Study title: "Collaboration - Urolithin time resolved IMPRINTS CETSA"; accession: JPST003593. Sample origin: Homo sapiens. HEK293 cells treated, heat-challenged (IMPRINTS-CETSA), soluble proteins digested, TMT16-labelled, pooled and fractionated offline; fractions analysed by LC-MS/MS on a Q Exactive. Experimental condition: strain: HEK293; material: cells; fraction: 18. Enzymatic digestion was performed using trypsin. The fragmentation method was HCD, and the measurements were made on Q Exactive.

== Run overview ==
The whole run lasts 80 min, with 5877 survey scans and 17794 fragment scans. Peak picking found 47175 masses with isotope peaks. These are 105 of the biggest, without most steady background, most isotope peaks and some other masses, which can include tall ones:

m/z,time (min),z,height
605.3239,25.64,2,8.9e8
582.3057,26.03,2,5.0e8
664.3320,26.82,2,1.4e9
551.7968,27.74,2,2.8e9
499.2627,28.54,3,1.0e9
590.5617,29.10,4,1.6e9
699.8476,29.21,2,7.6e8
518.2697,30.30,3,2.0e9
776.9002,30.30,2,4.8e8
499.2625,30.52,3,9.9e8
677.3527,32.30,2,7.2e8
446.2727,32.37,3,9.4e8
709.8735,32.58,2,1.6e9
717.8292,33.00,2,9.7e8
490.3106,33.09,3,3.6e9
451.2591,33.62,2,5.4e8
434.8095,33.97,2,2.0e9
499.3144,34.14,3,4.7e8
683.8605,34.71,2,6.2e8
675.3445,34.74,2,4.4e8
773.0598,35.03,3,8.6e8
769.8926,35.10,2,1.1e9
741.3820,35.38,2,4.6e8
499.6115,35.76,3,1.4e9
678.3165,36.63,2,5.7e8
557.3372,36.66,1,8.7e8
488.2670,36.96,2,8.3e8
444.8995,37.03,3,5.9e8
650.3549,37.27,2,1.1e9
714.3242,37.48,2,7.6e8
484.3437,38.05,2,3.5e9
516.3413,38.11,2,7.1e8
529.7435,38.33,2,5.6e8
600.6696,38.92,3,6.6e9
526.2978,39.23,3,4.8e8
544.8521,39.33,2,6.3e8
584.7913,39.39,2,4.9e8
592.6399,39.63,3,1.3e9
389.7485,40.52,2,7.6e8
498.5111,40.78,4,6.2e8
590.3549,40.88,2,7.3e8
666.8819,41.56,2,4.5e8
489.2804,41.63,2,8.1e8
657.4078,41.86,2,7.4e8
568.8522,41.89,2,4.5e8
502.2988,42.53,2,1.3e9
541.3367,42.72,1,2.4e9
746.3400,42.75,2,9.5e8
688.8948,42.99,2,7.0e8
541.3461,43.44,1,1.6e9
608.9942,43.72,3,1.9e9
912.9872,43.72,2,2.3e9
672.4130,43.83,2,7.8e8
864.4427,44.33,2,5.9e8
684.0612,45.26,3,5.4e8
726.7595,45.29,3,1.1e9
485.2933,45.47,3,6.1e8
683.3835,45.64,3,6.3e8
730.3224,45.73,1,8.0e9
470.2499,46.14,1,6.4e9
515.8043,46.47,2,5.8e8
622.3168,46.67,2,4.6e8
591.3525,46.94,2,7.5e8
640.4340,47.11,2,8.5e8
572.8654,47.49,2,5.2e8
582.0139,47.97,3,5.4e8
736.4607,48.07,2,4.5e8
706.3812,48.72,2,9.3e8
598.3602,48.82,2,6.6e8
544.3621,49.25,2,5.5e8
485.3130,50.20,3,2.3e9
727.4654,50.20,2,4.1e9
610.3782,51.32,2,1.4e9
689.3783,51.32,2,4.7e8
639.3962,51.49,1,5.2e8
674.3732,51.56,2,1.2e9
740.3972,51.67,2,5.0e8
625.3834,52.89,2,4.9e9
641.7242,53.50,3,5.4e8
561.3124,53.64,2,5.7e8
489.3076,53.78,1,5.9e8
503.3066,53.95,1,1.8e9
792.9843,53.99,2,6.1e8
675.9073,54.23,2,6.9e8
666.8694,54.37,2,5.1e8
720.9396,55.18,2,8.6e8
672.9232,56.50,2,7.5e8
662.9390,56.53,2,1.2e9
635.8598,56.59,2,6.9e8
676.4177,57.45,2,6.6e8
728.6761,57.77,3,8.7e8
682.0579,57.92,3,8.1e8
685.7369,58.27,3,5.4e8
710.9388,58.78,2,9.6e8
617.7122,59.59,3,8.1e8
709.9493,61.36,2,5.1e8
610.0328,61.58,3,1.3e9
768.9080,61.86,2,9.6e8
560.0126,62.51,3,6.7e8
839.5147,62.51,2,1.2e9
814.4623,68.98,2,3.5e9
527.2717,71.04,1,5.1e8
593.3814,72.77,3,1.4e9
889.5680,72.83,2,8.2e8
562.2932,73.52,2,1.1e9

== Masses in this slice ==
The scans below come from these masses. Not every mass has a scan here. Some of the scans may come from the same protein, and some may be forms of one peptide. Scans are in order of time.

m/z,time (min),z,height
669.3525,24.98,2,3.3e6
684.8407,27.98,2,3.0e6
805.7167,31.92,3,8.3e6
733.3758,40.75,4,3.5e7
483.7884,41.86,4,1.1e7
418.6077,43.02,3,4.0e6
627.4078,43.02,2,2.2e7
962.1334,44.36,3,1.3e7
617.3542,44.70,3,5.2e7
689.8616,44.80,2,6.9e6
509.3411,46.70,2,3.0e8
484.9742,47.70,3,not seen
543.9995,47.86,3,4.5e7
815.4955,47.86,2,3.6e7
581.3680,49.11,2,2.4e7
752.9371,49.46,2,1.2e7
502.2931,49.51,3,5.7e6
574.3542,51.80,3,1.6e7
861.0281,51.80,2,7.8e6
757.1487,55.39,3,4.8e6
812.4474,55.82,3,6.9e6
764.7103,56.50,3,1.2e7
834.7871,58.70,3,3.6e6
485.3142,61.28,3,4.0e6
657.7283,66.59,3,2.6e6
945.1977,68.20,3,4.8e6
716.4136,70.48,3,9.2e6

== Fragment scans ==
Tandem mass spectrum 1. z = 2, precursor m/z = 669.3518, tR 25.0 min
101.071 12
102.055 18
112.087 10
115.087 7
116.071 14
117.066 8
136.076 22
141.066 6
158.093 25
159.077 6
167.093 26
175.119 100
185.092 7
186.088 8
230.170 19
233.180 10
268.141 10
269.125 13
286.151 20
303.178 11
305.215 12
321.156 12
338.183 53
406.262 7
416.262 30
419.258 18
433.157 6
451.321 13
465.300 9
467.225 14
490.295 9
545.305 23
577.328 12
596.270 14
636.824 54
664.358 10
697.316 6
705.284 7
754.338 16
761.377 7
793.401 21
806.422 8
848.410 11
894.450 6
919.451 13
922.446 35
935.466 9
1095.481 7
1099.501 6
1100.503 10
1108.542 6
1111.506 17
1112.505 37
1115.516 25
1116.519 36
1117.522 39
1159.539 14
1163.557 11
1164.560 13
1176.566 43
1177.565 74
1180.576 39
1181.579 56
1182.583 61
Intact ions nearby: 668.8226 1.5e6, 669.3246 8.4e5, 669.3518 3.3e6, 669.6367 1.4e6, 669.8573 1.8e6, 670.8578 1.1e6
Fragment annotation:
  175.119 y1 +R
  303.178 y2 +Q
  416.262 y3 +I
  545.305 y4 +E
  761.377 y6 +SE
  848.410 y7 +S
  919.451 y8 +A
  419.258 b1 +(tmtpro)-N
  490.295 b2 +A
  577.328 b3 +S
  664.358 b4 +S
  793.401 b5 +E
  922.446 b6 +E
  158.093 y1-NH3
  286.151 y2-NH3
  894.450 a6
  433.157 internal-SSEE
  101.071 immonium Q
  102.055 immonium E
  112.087 immonium R-NH3
  305.215 intact tag
Candidate: (tmtpro)-NASSEEIQR 99%
Protein: Nuclear RNA export factor 1 (NXF1, Q9UBU9)

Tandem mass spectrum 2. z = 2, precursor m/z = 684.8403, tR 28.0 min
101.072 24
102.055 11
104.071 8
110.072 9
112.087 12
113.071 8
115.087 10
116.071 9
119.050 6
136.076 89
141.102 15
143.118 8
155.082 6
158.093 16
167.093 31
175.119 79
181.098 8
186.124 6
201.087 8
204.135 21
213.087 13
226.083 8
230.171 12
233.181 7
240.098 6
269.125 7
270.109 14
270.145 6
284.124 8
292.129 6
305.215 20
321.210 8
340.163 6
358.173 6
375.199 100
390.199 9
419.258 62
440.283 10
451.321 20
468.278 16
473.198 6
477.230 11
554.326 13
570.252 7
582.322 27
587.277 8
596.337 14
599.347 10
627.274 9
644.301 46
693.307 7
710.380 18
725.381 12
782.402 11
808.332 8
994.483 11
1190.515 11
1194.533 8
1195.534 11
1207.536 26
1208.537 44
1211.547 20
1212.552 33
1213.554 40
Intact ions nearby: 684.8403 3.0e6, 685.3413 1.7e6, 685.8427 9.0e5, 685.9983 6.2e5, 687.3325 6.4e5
Fragment annotation:
  175.119 y1 +R
  375.199 y3 +AE
  587.277 y5 +PD
  644.301 y6 +G
  468.278 b1 +(tmtpro)-Y
  596.337 b2 +Q
  725.381 b3 +E
  782.402 b4 +G
  994.483 b6 +PD
  158.093 y1-NH3
  358.173 y3-NH3
  473.198 y4-NH3
  570.252 y5-NH3
  627.274 y6-NH3
  440.283 a1
  270.109 internal-GPD
  284.124 internal-EGP
  101.072 immonium Q
  102.055 immonium E
  112.087 immonium R-NH3
  136.076 immonium Y
  305.215 intact tag
Candidate: (tmtpro)-YQEGPDAER 99%
Protein: G-protein-signaling modulator 1 (GPSM1, Q86YR5)

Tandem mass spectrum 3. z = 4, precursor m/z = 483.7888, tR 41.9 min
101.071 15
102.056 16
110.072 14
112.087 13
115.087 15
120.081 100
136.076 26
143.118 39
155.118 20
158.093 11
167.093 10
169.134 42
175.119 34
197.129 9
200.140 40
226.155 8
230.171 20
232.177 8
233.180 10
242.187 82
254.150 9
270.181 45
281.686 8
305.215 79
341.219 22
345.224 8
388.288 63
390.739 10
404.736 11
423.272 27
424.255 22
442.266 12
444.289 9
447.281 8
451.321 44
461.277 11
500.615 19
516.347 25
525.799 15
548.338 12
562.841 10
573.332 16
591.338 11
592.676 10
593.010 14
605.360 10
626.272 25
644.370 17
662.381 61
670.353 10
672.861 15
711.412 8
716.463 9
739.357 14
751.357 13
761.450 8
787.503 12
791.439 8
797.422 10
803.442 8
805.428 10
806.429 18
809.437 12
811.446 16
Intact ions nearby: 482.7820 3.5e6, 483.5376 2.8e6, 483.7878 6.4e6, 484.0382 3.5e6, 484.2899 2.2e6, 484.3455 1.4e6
Fragment annotation:
  451.321 y1 +K(tmtpro)
  562.841 y6²⁺
  404.736 b4²⁺
  461.277 b5²⁺ +L
  525.799 b6²⁺ +E
  573.332 b2-NH3
  644.370 b3-NH3
  791.439 b4-NH3
  101.071 immonium Q
  102.056 immonium E
  112.087 immonium R-NH3
  120.081 immonium F
  305.215 intact tag
Candidate: (tmtpro)-REAFLEQFRK(tmtpro) 90%
Protein: Tubulin gamma-1 chain (TUBG1, P23258)

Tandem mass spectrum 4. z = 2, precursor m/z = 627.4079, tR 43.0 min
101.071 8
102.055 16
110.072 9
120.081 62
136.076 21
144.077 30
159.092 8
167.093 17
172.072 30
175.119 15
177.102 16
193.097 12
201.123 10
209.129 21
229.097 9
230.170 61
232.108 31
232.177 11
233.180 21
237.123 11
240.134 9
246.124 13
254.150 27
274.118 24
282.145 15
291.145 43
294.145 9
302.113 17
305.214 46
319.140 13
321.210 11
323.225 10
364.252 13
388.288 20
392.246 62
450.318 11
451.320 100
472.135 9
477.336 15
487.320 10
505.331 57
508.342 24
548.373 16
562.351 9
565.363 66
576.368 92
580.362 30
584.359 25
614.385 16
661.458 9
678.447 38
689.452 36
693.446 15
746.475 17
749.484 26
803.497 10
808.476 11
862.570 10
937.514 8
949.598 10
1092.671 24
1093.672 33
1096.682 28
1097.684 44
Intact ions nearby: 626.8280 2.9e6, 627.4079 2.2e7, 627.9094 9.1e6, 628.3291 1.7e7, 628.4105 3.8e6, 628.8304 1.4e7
Fragment annotation:
  451.320 y1 +K(tmtpro)
  508.342 y2 +G
  565.363 y3 +G
  678.447 y4 +L
  749.484 y5 +A
  862.570 y6 +L
  392.246 b1 +(tmtpro)-S
  505.331 b2 +L
  576.368 b3 +A
  689.452 b4 +L
  746.475 b5 +G
  803.497 b6 +G
  487.320 b2-H2O
  364.252 a1
  477.336 a2
  548.373 a3
  661.458 a4
  305.214 intact tag
Candidate: (tmtpro)-SLALGGK(tmtpro) 99%
Protein: Pyrroline-5-carboxylate reductase 2 (PYCR2, Q96C36)

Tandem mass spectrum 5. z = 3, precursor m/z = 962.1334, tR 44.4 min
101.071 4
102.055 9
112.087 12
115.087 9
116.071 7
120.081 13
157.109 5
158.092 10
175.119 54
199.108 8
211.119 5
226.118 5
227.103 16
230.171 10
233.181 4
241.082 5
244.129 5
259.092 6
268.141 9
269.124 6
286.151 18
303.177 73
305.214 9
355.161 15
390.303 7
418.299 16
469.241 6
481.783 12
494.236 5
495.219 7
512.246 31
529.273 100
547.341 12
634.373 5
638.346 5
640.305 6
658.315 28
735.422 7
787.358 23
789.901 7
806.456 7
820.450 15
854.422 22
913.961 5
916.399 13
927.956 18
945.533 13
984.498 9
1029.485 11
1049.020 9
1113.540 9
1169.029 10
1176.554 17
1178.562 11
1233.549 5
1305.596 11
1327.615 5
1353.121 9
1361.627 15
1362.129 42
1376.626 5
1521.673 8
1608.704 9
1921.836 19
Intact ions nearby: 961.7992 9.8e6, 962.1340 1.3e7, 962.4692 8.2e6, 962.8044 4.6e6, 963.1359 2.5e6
Fragment annotation:
  175.119 y1 +R
  303.177 y2 +Q
  529.273 y4 +PE
  658.315 y5 +E
  787.358 y6 +E
  916.399 y7 +E
  1029.485 y8 +L
  1176.554 y9 +F
  1305.596 y10 +E
  1521.673 y12 +SE
  1608.704 y13 +S
  1921.836 y16 +PSE
  1169.029 y20²⁺
  1233.549 y21²⁺ +E
  418.299 b1 +(tmtpro)-L
  547.341 b2 +E
  634.373 b3 +S
  735.422 b4 +T
  806.456 b5 +A
  481.783 b6²⁺ +R
  638.346 b9²⁺ +PSE
  789.901 b12²⁺ +SSE
  854.422 b13²⁺ +E
  927.956 b14²⁺ +F
  984.498 b15²⁺ +L
  1049.020 b16²⁺ +E
  1113.540 b17²⁺ +E
  157.109 y1-H2O
  158.092 y1-NH3
  286.151 y2-NH3
  512.246 y4-NH3
  640.305 y5-H2O
  945.533 b6-NH3
  390.303 a1
  199.108 internal-EP-CO
  227.103 internal-EP
  241.082 internal-EE-H2O
  259.092 internal-EE
  355.161 internal-PEQ
  101.071 immonium Q
  102.055 immonium E
  112.087 immonium R-NH3
  120.081 immonium F
  305.214 intact tag
Candidate: (tmtpro)-LESTARPSESSEEFLEEEPEQR isolated at M+1 99%
Protein: Soluble lamin-associated protein of 75 kDa (FAM169A, Q9Y6X4)

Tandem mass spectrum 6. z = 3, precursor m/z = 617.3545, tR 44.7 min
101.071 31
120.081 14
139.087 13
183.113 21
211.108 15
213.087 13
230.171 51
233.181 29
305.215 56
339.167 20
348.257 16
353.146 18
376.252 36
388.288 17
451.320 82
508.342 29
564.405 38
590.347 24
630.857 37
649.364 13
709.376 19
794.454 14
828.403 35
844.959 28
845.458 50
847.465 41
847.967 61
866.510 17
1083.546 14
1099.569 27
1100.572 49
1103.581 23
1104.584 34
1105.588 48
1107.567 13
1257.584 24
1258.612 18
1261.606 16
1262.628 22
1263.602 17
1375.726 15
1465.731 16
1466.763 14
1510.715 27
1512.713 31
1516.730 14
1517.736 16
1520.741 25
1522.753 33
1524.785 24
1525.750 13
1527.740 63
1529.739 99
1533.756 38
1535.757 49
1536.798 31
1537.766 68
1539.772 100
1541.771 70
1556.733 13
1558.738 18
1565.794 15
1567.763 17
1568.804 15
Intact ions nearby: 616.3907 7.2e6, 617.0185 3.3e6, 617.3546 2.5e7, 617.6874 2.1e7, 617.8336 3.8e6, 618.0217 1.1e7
Fragment annotation: -
Candidate: no confident match

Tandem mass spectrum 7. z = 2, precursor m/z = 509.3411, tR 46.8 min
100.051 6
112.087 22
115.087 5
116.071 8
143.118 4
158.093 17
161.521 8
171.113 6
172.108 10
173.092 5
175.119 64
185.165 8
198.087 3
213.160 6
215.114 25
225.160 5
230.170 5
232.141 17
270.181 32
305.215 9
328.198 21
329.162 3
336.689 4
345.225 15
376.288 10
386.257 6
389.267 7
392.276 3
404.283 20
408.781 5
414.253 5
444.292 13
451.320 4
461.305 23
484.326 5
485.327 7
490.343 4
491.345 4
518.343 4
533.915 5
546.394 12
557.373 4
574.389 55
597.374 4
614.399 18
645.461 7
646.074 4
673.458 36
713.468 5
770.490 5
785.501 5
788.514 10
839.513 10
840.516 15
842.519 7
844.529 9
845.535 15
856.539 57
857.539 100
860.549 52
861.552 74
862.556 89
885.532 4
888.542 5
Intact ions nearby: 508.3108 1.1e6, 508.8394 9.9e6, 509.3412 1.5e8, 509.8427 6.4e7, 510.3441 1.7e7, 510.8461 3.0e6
Fragment annotation:
  175.119 y1 +R
  232.141 y2 +G
  345.225 y3 +I
  444.292 y4 +V
  557.373 y5 +I
  614.399 y6 +G
  404.283 b1 +(tmtpro)-V
  461.305 b2 +G
  574.389 b3 +I
  673.458 b4 +V
  158.093 y1-NH3
  215.114 y2-NH3
  328.198 y3-NH3
  597.374 y6-NH3
  376.288 a1
  546.394 a3
  645.461 a4
  270.181 internal-GIV
  112.087 immonium R-NH3
  305.215 intact tag
Candidate: (tmtpro)-VGIVIGR 60% / (tmtpro)-VGLVIGR 40%
I/L variants: identical fragment masses.
Protein: Far upstream element-binding protein 1 (FUBP1, Q96AE4) (or a close relative)

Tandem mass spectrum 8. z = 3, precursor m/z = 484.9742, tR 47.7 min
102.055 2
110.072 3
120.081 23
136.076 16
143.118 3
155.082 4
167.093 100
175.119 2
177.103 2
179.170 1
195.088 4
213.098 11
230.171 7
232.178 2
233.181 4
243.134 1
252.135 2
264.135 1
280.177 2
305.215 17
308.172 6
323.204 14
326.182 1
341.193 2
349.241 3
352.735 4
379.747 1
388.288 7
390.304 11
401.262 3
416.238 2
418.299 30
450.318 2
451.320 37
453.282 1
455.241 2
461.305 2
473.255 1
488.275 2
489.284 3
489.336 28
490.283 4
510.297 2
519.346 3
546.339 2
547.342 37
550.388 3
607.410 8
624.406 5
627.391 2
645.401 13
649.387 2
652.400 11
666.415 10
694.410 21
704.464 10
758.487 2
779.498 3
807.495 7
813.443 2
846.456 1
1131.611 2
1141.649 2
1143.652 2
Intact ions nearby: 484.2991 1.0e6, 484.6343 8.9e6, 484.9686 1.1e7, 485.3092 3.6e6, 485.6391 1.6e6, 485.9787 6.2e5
Fragment annotation:
  451.320 y1 +K(tmtpro)
  550.388 y2 +V
  607.410 y3 +G
  704.464 y4 +P
  352.735 y4²⁺
  401.262 y5²⁺ +P
  418.299 b1 +(tmtpro)-I
  489.336 b2 +A
  652.400 b3 +Y
  390.304 a1
  624.406 a3
  252.135 internal-PPG
  136.076 immonium Y
  305.215 intact tag
Candidate: (tmtpro)-IAYPPGVK(tmtpro) 99%
Protein: Sister chromatid cohesion protein PDS5 homolog A (PDS5A, Q29RF7)

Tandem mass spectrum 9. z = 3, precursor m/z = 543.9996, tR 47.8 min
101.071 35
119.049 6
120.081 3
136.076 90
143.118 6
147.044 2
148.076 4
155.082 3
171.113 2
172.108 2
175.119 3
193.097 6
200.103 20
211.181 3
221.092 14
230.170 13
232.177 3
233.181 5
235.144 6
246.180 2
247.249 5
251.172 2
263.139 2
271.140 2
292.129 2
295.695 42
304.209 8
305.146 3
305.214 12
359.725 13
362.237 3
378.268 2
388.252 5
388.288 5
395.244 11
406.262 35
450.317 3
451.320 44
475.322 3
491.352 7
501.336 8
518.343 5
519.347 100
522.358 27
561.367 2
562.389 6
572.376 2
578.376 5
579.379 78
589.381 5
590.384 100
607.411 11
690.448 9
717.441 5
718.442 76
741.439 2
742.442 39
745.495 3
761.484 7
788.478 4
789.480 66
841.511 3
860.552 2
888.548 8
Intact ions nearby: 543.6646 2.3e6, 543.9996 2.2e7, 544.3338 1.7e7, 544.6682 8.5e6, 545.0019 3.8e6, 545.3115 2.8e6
Fragment annotation:
  451.320 y1 +K(tmtpro)
  522.358 y2 +A
  579.379 y3 +G
  742.442 y4 +Y
  841.511 y5 +V
  406.262 b1 +(tmtpro)-T
  519.347 b2 +I
  590.384 b3 +A
  718.442 b4 +Q
  789.480 b5 +A
  888.548 b6 +V
  561.367 y3-H2O
  501.336 b2-H2O
  572.376 b3-H2O
  378.268 a1
  491.352 a2
  562.389 a3
  690.448 a4
  761.484 a5
  860.552 a6
  143.118 internal-AV-CO
  171.113 internal-AV
  172.108 internal-AQ-CO
  193.097 internal-YG-CO
  200.103 internal-AQ
  221.092 internal-YG
  235.144 internal-VY-CO
  263.139 internal-VY
  271.140 internal-AQA
  292.129 internal-YGA
  101.071 immonium Q
  136.076 immonium Y
  305.214 intact tag
Candidate: (tmtpro)-TIAQAVYGAK(tmtpro) 99%
Protein: Monofunctional C1-tetrahydrofolate synthase, mitochondrial (MTHFD1L, Q6UB35)

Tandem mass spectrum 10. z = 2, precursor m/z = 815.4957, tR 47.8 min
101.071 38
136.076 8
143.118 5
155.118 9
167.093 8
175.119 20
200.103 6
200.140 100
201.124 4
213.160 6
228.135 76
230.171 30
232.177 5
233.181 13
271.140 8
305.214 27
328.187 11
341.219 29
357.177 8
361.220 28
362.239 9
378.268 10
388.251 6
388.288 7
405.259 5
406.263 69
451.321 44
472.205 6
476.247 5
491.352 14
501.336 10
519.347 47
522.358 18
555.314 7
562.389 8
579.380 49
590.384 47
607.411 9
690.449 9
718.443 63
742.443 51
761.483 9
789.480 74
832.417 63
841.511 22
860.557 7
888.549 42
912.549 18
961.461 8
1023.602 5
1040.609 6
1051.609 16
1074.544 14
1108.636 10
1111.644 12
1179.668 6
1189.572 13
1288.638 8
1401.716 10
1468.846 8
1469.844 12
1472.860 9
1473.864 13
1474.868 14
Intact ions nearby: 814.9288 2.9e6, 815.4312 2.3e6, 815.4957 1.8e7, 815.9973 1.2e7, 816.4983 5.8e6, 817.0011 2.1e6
Same neutral mass as scan 9, at another charge and at about the same time. The peaks in common include scan 9's b4, b5, b6, y1, y2, y3, y4 and y5.
Fragment annotation:
  451.321 y1 +K(tmtpro)
  522.358 y2 +A
  579.380 y3 +G
  742.443 y4 +Y
  841.511 y5 +V
  912.549 y6 +A
  1040.609 y7 +Q
  1111.644 y8 +A
  406.263 b1 +(tmtpro)-T
  519.347 b2 +I
  590.384 b3 +A
  718.443 b4 +Q
  789.480 b5 +A
  888.549 b6 +V
  1051.609 b7 +Y
  1108.636 b8 +G
  1179.668 b9 +A
  501.336 b2-H2O
  378.268 a1
  491.352 a2
  562.389 a3
  690.449 a4
  761.483 a5
  860.557 a6
  200.103 internal-AQ
  271.140 internal-AQA
  101.071 immonium Q
  136.076 immonium Y
  305.214 intact tag
Candidate: (tmtpro)-TIAQAVYGAK(tmtpro) 99%
Protein: Monofunctional C1-tetrahydrofolate synthase, mitochondrial (MTHFD1L, Q6UB35)

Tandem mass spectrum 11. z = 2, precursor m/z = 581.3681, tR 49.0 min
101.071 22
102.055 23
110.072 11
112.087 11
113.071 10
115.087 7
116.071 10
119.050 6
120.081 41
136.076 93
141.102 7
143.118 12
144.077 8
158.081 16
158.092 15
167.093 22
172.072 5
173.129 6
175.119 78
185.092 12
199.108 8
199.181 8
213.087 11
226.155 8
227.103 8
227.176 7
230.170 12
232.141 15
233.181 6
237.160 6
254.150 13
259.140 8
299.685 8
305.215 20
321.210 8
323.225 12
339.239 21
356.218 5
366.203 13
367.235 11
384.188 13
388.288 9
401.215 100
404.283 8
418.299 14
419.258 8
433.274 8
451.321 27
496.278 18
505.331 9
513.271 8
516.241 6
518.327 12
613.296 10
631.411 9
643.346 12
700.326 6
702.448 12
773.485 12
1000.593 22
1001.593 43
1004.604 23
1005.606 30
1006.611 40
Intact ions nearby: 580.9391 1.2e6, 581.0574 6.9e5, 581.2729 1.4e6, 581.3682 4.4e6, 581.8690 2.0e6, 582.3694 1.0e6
Fragment annotation:
  175.119 y1 +R
  419.258 b1 +(tmtpro)-N
  518.327 b2 +V
  631.411 b3 +L
  702.448 b4 +A
  773.485 b5 +A
  158.092 y1-NH3
  259.140 y2-NH3
  112.087 immonium R-NH3
  305.215 intact tag
Candidate: (tmtpro)-NVLAAITR 90%
Protein: Y+L amino acid transporter 2 (SLC7A6, Q92536)

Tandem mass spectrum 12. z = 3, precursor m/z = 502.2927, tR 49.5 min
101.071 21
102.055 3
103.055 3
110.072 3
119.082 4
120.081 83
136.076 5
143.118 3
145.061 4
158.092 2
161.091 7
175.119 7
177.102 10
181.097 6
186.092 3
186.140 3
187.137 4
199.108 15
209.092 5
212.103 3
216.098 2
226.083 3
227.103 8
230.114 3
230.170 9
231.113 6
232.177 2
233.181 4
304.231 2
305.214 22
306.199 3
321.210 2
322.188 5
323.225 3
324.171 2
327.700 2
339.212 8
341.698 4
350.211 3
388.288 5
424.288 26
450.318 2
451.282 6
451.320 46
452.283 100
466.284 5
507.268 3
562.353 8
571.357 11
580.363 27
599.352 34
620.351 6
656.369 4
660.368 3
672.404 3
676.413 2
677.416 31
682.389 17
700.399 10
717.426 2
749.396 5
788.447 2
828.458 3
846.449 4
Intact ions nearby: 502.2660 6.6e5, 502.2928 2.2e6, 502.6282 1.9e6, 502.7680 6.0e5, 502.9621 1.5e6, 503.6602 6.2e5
Fragment annotation:
  451.320 y1 +K(tmtpro)
  580.363 y2 +E
  677.416 y3 +P
  339.212 y3²⁺
  452.283 b1 +(tmtpro)-F
  599.352 b2 +F
  700.399 b3 +T
  828.458 b4 +Q
  562.353 y2-H2O
  788.447 y4-NH3
  682.389 b3-H2O
  424.288 a1
  571.357 a2
  672.404 a3
  199.108 internal-PE-CO
  209.092 internal-PE-H2O
  212.103 internal-TQ-H2O
  227.103 internal-PE
  230.114 internal-TQ
  101.071 immonium Q
  102.055 immonium E
  120.081 immonium F
  305.214 intact tag
Candidate: (tmtpro)-FFTQPEK(tmtpro) 98%
Protein: Sister chromatid cohesion protein PDS5 homolog A (PDS5A, Q29RF7)

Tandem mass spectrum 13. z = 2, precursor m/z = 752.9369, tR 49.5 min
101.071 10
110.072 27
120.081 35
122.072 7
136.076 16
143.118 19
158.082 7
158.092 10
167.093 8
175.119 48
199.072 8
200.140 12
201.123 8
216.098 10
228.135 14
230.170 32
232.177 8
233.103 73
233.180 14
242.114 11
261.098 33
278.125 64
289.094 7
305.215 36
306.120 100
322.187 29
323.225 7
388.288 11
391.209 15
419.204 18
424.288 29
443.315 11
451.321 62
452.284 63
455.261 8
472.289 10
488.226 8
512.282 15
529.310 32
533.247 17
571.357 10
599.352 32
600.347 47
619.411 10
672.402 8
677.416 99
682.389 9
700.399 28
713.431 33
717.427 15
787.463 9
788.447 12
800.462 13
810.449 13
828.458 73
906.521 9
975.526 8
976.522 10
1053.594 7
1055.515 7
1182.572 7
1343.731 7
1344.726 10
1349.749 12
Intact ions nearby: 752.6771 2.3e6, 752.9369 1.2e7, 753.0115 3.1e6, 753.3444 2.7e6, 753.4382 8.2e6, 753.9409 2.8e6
Same neutral mass as scan 12, at another charge and at about the same time. Recurring here: scan 12's b1, b2, b3, b4, y1 and y3.
Fragment annotation:
  451.321 y1 +K(tmtpro)
  677.416 y3 +PE
  906.521 y5 +TQ
  1053.594 y6 +F
  452.284 b1 +(tmtpro)-F
  599.352 b2 +F
  700.399 b3 +T
  828.458 b4 +Q
  787.463 y4-H2O
  788.447 y4-NH3
  682.389 b3-H2O
  810.449 b4-H2O
  424.288 a1
  571.357 a2
  672.402 a3
  800.462 a4
  101.071 immonium Q
  120.081 immonium F
  305.215 intact tag
Candidate: (tmtpro)-FFTQPEK(tmtpro) 98%
Protein: Sister chromatid cohesion protein PDS5 homolog A (PDS5A, Q29RF7)

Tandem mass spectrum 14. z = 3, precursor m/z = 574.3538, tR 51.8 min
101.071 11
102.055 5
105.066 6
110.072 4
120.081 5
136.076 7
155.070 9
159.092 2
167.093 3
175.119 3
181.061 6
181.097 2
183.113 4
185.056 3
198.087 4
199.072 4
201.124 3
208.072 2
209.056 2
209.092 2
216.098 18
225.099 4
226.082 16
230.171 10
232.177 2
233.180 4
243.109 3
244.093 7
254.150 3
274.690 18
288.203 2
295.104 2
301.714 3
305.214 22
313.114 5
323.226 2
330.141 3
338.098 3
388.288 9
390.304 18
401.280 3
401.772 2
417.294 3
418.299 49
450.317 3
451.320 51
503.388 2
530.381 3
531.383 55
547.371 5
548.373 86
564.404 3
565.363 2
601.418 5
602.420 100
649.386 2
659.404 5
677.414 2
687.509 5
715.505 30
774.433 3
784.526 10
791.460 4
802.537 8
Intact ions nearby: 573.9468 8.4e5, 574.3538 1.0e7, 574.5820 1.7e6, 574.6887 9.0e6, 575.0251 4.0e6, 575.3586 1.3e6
Fragment annotation:
  451.320 y1 +K(tmtpro)
  548.373 y2 +P
  274.690 y2²⁺
  677.414 y3 +E
  791.460 y4 +N
  418.299 b1 +(tmtpro)-I
  531.383 b2 +L
  602.420 b3 +A
  715.505 b4 +L
  802.537 b5 +S
  659.404 y3-H2O
  774.433 y4-NH3
  784.526 b5-H2O
  390.304 a1
  503.388 a2
  687.509 a4
  183.113 internal-LS-H2O
  198.087 internal-SQ-H2O
  201.124 internal-LS
  216.098 internal-SQ
  226.082 internal-NE-H2O
  243.109 internal-QN
  244.093 internal-NE
  330.141 internal-SQN
  101.071 immonium Q
  102.055 immonium E
  305.214 intact tag
Candidate: (tmtpro)-ILALSQNEPK(tmtpro) 99%
Protein: Soluble lamin-associated protein of 75 kDa (FAM169A, Q9Y6X4)

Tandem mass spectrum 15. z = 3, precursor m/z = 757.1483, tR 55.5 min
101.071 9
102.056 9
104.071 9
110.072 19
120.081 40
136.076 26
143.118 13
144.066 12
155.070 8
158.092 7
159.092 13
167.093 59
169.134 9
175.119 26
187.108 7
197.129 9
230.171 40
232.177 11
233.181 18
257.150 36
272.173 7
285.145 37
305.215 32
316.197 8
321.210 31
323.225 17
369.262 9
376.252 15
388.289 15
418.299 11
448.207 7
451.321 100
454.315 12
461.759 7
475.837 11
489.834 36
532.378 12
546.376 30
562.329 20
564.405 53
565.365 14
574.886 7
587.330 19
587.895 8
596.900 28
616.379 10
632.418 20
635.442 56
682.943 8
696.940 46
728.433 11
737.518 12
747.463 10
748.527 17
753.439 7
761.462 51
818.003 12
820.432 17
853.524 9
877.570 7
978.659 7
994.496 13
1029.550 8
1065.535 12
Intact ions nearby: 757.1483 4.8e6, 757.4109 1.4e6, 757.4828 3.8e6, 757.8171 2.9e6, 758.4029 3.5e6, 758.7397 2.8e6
Fragment annotation:
  451.321 y1 +K(tmtpro)
  564.405 y2 +L
  635.442 y3 +A
  748.527 y4 +I
  877.570 y5 +E
  737.518 b1 +(tmtpro)-K(tmtpro)
  369.262 b1²⁺
  454.315 b3²⁺ +LG
  978.659 b4 +A
  489.834 b4²⁺
  546.376 b5²⁺ +L
  596.900 b6²⁺ +T
  632.418 b7²⁺ +A
  696.940 b8²⁺ +E
  761.462 b9²⁺ +E
  818.003 b10²⁺ +I
  853.524 b11²⁺ +A
  587.895 b6-H2O²⁺
  102.056 immonium E
  305.215 intact tag
Candidate: (tmtpro)-K(tmtpro)LGALTAEEIALK(tmtpro) 99%
Protein: KRR1 small subunit processome component homolog (KRR1, Q13601)

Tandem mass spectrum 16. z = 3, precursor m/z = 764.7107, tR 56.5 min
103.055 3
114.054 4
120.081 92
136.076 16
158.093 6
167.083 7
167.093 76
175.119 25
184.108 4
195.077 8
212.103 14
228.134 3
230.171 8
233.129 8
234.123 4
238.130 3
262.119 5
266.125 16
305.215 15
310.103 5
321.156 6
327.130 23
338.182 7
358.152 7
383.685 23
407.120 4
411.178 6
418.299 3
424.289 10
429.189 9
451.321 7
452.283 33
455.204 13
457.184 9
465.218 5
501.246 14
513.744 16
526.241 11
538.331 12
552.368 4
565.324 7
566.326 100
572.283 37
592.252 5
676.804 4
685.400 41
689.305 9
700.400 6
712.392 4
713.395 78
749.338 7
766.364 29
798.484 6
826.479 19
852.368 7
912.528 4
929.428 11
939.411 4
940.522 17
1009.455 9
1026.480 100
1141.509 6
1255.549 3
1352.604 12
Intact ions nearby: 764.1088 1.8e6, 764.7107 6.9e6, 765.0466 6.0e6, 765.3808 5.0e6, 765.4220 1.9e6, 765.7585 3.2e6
Fragment annotation:
  175.119 y1 +R
  338.182 y2 +Y
  501.246 y3 +Y
  572.283 y4 +A
  766.364 y5 +H(cam)
  383.685 y5²⁺
  929.428 y6 +Y
  465.218 y6²⁺
  1026.480 y7 +P
  513.744 y7²⁺
  1141.509 y8 +D
  1255.549 y9 +N
  1352.604 y10 +P
  676.804 y10²⁺
  452.283 b1 +(tmtpro)-F
  566.326 b2 +N
  713.395 b3 +F
  826.479 b4 +L
  940.522 b5 +N
  158.093 y1-NH3
  321.156 y2-NH3
  749.338 y5-NH3
  1009.455 y7-NH3
  424.289 a1
  538.331 a2
  685.400 a3
  798.484 a4
  912.528 a5
  184.108 internal-NP-CO
  212.103 internal-NP
  228.134 internal-LN
  234.123 internal-NF-CO
  238.130 internal-H(cam)A-CO
  262.119 internal-NF
  266.125 internal-H(cam)A
  327.130 internal-PND
  358.152 internal-YH(cam)
  429.189 internal-YH(cam)A
  455.204 internal-PYH(cam)
  526.241 internal-PYH(cam)A
  592.252 internal-YH(cam)AY
  689.305 internal-PYH(cam)AY
  852.368 internal-PYH(cam)AYY
  120.081 immonium F
  136.076 immonium Y
  305.215 intact tag
Candidate: (tmtpro)-FNFLNPNDPYH(cam)AYYR 90%
Protein: Splicing factor 3A subunit 1 (SF3A1, Q15459)

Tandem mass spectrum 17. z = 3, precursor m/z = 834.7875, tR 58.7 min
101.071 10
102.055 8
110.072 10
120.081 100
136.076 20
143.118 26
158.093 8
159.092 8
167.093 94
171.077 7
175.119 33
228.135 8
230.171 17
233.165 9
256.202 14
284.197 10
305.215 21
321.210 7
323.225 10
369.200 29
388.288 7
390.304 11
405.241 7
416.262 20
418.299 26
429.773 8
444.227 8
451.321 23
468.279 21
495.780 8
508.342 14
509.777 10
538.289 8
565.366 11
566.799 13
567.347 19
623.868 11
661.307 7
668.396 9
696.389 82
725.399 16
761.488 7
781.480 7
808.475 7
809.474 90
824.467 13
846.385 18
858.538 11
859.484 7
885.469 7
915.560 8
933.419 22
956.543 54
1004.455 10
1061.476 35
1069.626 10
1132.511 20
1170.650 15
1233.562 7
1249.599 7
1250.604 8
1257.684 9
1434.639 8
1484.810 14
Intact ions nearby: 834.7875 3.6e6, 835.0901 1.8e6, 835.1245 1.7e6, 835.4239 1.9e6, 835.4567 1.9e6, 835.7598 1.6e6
Fragment annotation:
  175.119 y1 +R
  416.262 y3 +QI
  1170.650 y10
  1257.684 y11 +S
  1484.810 y14 +GGL
  418.299 b1 +(tmtpro)-I
  565.366 b2 +F
  725.399 b3 +C(cam)
  824.467 b4 +V
  509.777 b5²⁺ +H(cam)
  538.289 b6²⁺ +G
  566.799 b7²⁺ +G
  158.093 y1-NH3
  390.304 a1
  228.135 internal-GGL
  101.071 immonium Q
  110.072 immonium H
  120.081 immonium F
  305.215 intact tag
Candidate: (tmtpro)-IFC(cam)VH(cam)GGLSPSIQTLDQIR 90%
Protein: Serine/threonine-protein phosphatase 4 catalytic subunit (PPP4C, P60510)

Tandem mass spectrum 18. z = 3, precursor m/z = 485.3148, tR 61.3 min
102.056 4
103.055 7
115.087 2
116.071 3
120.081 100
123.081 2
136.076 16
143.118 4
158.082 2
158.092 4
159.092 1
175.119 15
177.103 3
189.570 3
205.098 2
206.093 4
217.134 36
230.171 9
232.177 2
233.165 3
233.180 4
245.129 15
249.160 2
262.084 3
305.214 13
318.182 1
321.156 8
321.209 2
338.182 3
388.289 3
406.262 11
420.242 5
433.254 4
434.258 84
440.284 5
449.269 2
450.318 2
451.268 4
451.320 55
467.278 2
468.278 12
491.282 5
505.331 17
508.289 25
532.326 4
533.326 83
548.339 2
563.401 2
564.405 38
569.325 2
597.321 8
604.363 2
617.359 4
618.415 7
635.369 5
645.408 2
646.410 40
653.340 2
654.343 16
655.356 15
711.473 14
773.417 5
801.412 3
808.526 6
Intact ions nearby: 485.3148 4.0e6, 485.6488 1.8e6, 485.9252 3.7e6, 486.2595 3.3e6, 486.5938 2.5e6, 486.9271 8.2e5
Fragment annotation:
  451.320 y1 +K(tmtpro)
  564.405 y2 +L
  711.473 y3 +F
  808.526 y4 +P
  434.258 b1 +(tmtpro)-E
  533.326 b2 +V
  646.410 b3 +I
  406.262 a1
  505.331 a2
  618.415 a3
  217.134 internal-PF-CO
  245.129 internal-PF
  102.056 immonium E
  120.081 immonium F
  305.214 intact tag
Candidate: (tmtpro)-EVIPFLK(tmtpro) 99%
Protein: Pericentriolar material 1 protein (PCM1, Q15154) (or a close relative)

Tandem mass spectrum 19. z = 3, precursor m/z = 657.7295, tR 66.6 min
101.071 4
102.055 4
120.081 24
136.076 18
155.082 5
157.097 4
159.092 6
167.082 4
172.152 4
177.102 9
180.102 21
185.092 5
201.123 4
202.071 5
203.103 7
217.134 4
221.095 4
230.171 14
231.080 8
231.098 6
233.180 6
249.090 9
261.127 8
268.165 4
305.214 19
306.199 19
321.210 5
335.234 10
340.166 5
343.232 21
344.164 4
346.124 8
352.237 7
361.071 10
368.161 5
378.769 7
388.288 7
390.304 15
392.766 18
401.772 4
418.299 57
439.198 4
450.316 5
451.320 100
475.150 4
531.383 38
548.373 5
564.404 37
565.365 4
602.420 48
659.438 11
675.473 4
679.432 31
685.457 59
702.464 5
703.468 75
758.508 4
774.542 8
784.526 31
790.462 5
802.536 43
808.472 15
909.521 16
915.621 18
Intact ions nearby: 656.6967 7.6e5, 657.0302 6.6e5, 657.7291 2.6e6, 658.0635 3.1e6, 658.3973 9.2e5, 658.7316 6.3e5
Fragment annotation:
  451.320 y1 +K(tmtpro)
  564.404 y2 +I
  679.432 y3 +D
  808.472 y4 +E
  909.521 y5 +T
  418.299 b1 +(tmtpro)-I
  531.383 b2 +I
  602.420 b3 +A
  703.468 b4 +T
  802.536 b5 +V
  915.621 b6 +L
  790.462 y4-H2O
  685.457 b4-H2O
  784.526 b5-H2O
  390.304 a1
  675.473 a4
  774.542 a5
  201.123 internal-TV
  203.103 internal-TE-CO
  221.095 internal-M(ox)T-CO
  231.080 internal-M(ox)T-H2O
  231.098 internal-TE
  249.090 internal-M(ox)T
  261.127 internal-LM(ox)
  346.124 internal-TED
  102.055 immonium E
  305.214 intact tag
Candidate: (tmtpro)-IIATVLM(ox)TEDIK(tmtpro) 99%
Protein: Eukaryotic translation initiation factor 4 gamma 1 (EIF4G1, Q04637)

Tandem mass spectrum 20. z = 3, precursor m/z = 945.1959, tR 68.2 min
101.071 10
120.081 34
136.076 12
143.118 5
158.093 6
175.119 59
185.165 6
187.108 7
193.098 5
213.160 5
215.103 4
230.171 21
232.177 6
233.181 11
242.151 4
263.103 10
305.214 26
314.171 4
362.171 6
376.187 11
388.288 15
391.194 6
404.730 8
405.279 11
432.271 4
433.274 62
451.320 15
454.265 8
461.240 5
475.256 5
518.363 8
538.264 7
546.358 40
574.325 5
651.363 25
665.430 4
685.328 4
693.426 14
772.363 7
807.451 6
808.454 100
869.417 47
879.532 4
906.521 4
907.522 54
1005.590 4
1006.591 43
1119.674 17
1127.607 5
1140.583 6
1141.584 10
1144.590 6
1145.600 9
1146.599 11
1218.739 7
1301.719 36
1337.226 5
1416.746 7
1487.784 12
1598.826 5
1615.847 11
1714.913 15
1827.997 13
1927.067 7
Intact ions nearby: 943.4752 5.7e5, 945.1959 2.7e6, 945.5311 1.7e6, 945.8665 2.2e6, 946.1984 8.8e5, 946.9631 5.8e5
Fragment annotation:
  175.119 y1 +R
  391.194 y3 +TD
  538.264 y4 +F
  685.328 y5 +F
  772.363 y6 +S
  869.417 y7 +P
  1301.719 y8 +K(tmtpro)
  651.363 y8²⁺
  1416.746 y9 +D
  1487.784 y10 +A
  1615.847 y11 +Q
  1714.913 y12 +V
  1827.997 y13 +I
  1927.067 y14 +V
  433.274 b1 +(tmtpro)-Q
  546.358 b2 +L
  693.426 b3 +F
  808.454 b4 +D
  907.522 b5 +V
  1006.591 b6 +V
  1119.674 b7 +I
  1218.739 b8 +V
  158.093 y1-NH3
  1598.826 y11-NH3
  405.279 a1
  518.363 a2
  665.430 a3
  879.532 a5
  185.165 internal-VI-CO
  187.108 internal-DV-CO
  213.160 internal-VI
  215.103 internal-DV
  263.103 internal-FD
  314.171 internal-DVV
  362.171 internal-FDV
  376.187 internal-LFD
  461.240 internal-FDVV
  475.256 internal-LFDV
  101.071 immonium Q
  120.081 immonium F
  305.214 intact tag
Candidate: (tmtpro)-QLFDVVIVQADK(tmtpro)PSFFTDR 99%
Protein: 5'-nucleotidase domain-containing protein 2 (NT5DC2, Q9H857)

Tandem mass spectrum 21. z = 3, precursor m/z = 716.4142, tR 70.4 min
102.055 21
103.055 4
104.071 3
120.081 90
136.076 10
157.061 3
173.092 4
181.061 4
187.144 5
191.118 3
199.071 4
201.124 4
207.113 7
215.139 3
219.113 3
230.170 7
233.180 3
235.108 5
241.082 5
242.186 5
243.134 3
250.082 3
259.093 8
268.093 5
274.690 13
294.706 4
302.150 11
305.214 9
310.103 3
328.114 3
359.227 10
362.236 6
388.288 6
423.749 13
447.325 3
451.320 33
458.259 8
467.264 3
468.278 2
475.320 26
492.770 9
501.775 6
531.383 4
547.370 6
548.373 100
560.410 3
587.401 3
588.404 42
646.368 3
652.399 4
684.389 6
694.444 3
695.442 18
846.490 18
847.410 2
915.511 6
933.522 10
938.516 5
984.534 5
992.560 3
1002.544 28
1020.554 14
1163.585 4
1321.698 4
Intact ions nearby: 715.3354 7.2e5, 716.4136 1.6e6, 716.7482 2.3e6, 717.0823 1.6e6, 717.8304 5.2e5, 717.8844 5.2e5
Fragment annotation:
  451.320 y1 +K(tmtpro)
  548.373 y2 +P
  274.690 y2²⁺
  695.442 y3 +F
  362.236 b1 +(tmtpro)-G
  475.320 b2 +L
  588.404 b3 +L
  846.490 b5 +EE
  933.522 b6 +S
  1020.554 b7 +S
  915.511 b6-H2O
  1002.544 b7-H2O
  1321.698 b10-H2O
  447.325 a2
  560.410 a3
  992.560 a7
  173.092 internal-AT
  187.144 internal-TL-CO
  191.118 internal-FA-CO
  207.113 internal-SF-CO
  215.139 internal-TL
  219.113 internal-FA
  235.108 internal-SF
  241.082 internal-EE-H2O
  243.134 internal-LE
  259.093 internal-EE
  102.055 immonium E
  120.081 immonium F
  305.214 intact tag
Candidate: (tmtpro)-GLLEESSFATLFPK(tmtpro) 99%
Protein: KRR1 small subunit processome component homolog (KRR1, Q13601)

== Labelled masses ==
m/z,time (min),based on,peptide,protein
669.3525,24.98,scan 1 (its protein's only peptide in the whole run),(tmtpro)-NASSEEIQR,NXF1 (rests on one peptide)
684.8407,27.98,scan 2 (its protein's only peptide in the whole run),(tmtpro)-YQEGPDAER,GPSM1 (rests on one peptide)
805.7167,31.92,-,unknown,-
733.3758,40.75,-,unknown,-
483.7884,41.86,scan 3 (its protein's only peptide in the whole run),(tmtpro)-REAFLEQFRK(tmtpro),TUBG1 (rests on one peptide)
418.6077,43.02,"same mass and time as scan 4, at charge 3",(tmtpro)-SLALGGK(tmtpro),PYCR2
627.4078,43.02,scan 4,(tmtpro)-SLALGGK(tmtpro),PYCR2
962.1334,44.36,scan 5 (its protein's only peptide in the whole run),(tmtpro)-LESTARPSESSEEFLEEEPEQR isolated at M+1,FAM169A (rests on one peptide)
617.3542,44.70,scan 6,unknown,-
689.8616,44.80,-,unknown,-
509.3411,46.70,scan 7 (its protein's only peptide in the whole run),(tmtpro)-VGIVIGR (I or L uncertain),FUBP1 (or a close relative) (rests on one peptide)
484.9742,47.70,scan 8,(tmtpro)-IAYPPGVK(tmtpro),PDS5A
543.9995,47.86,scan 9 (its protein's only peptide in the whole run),(tmtpro)-TIAQAVYGAK(tmtpro),MTHFD1L (rests on one peptide)
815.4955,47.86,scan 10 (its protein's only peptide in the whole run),(tmtpro)-TIAQAVYGAK(tmtpro),MTHFD1L (rests on one peptide)
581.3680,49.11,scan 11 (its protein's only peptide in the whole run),(tmtpro)-NVLAAITR,SLC7A6 (rests on one peptide)
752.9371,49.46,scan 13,(tmtpro)-FFTQPEK(tmtpro),PDS5A
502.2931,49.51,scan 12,(tmtpro)-FFTQPEK(tmtpro),PDS5A
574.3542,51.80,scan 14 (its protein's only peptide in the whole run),(tmtpro)-ILALSQNEPK(tmtpro),FAM169A (rests on one peptide)
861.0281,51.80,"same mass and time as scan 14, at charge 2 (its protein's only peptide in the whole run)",(tmtpro)-ILALSQNEPK(tmtpro),FAM169A (rests on one peptide)
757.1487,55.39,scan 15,(tmtpro)-K(tmtpro)LGALTAEEIALK(tmtpro),KRR1
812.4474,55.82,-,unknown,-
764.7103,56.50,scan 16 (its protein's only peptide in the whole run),(tmtpro)-FNFLNPNDPYH(cam)AYYR,SF3A1 (rests on one peptide)
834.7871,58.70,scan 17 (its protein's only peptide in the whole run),(tmtpro)-IFC(cam)VH(cam)GGLSPSIQTLDQIR,PPP4C (rests on one peptide)
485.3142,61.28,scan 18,(tmtpro)-EVIPFLK(tmtpro),PCM1 (or a close relative)
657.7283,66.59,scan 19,(tmtpro)-IIATVLM(ox)TEDIK(tmtpro),EIF4G1
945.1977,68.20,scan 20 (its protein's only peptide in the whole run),(tmtpro)-QLFDVVIVQADK(tmtpro)PSFFTDR,NT5DC2 (rests on one peptide)
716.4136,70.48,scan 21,(tmtpro)-GLLEESSFATLFPK(tmtpro),KRR1

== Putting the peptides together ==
- Scans 5 and 14: 2 peptides of Soluble lamin-associated protein of 75 kDa (FAM169A, Q9Y6X4). These scans cover residues 265-274 and 369-390 of its 670 residues.
- Scans 8, 12 and 13: 2 peptides of Sister chromatid cohesion protein PDS5 homolog A (PDS5A, Q29RF7). These scans cover residues 23-30 and 1107-1113 of its 1337 residues.
- Scans 15 and 21: 2 peptides of KRR1 small subunit processome component homolog (KRR1, Q13601). These scans cover residues 53-66 and 357-369 of its 381 residues.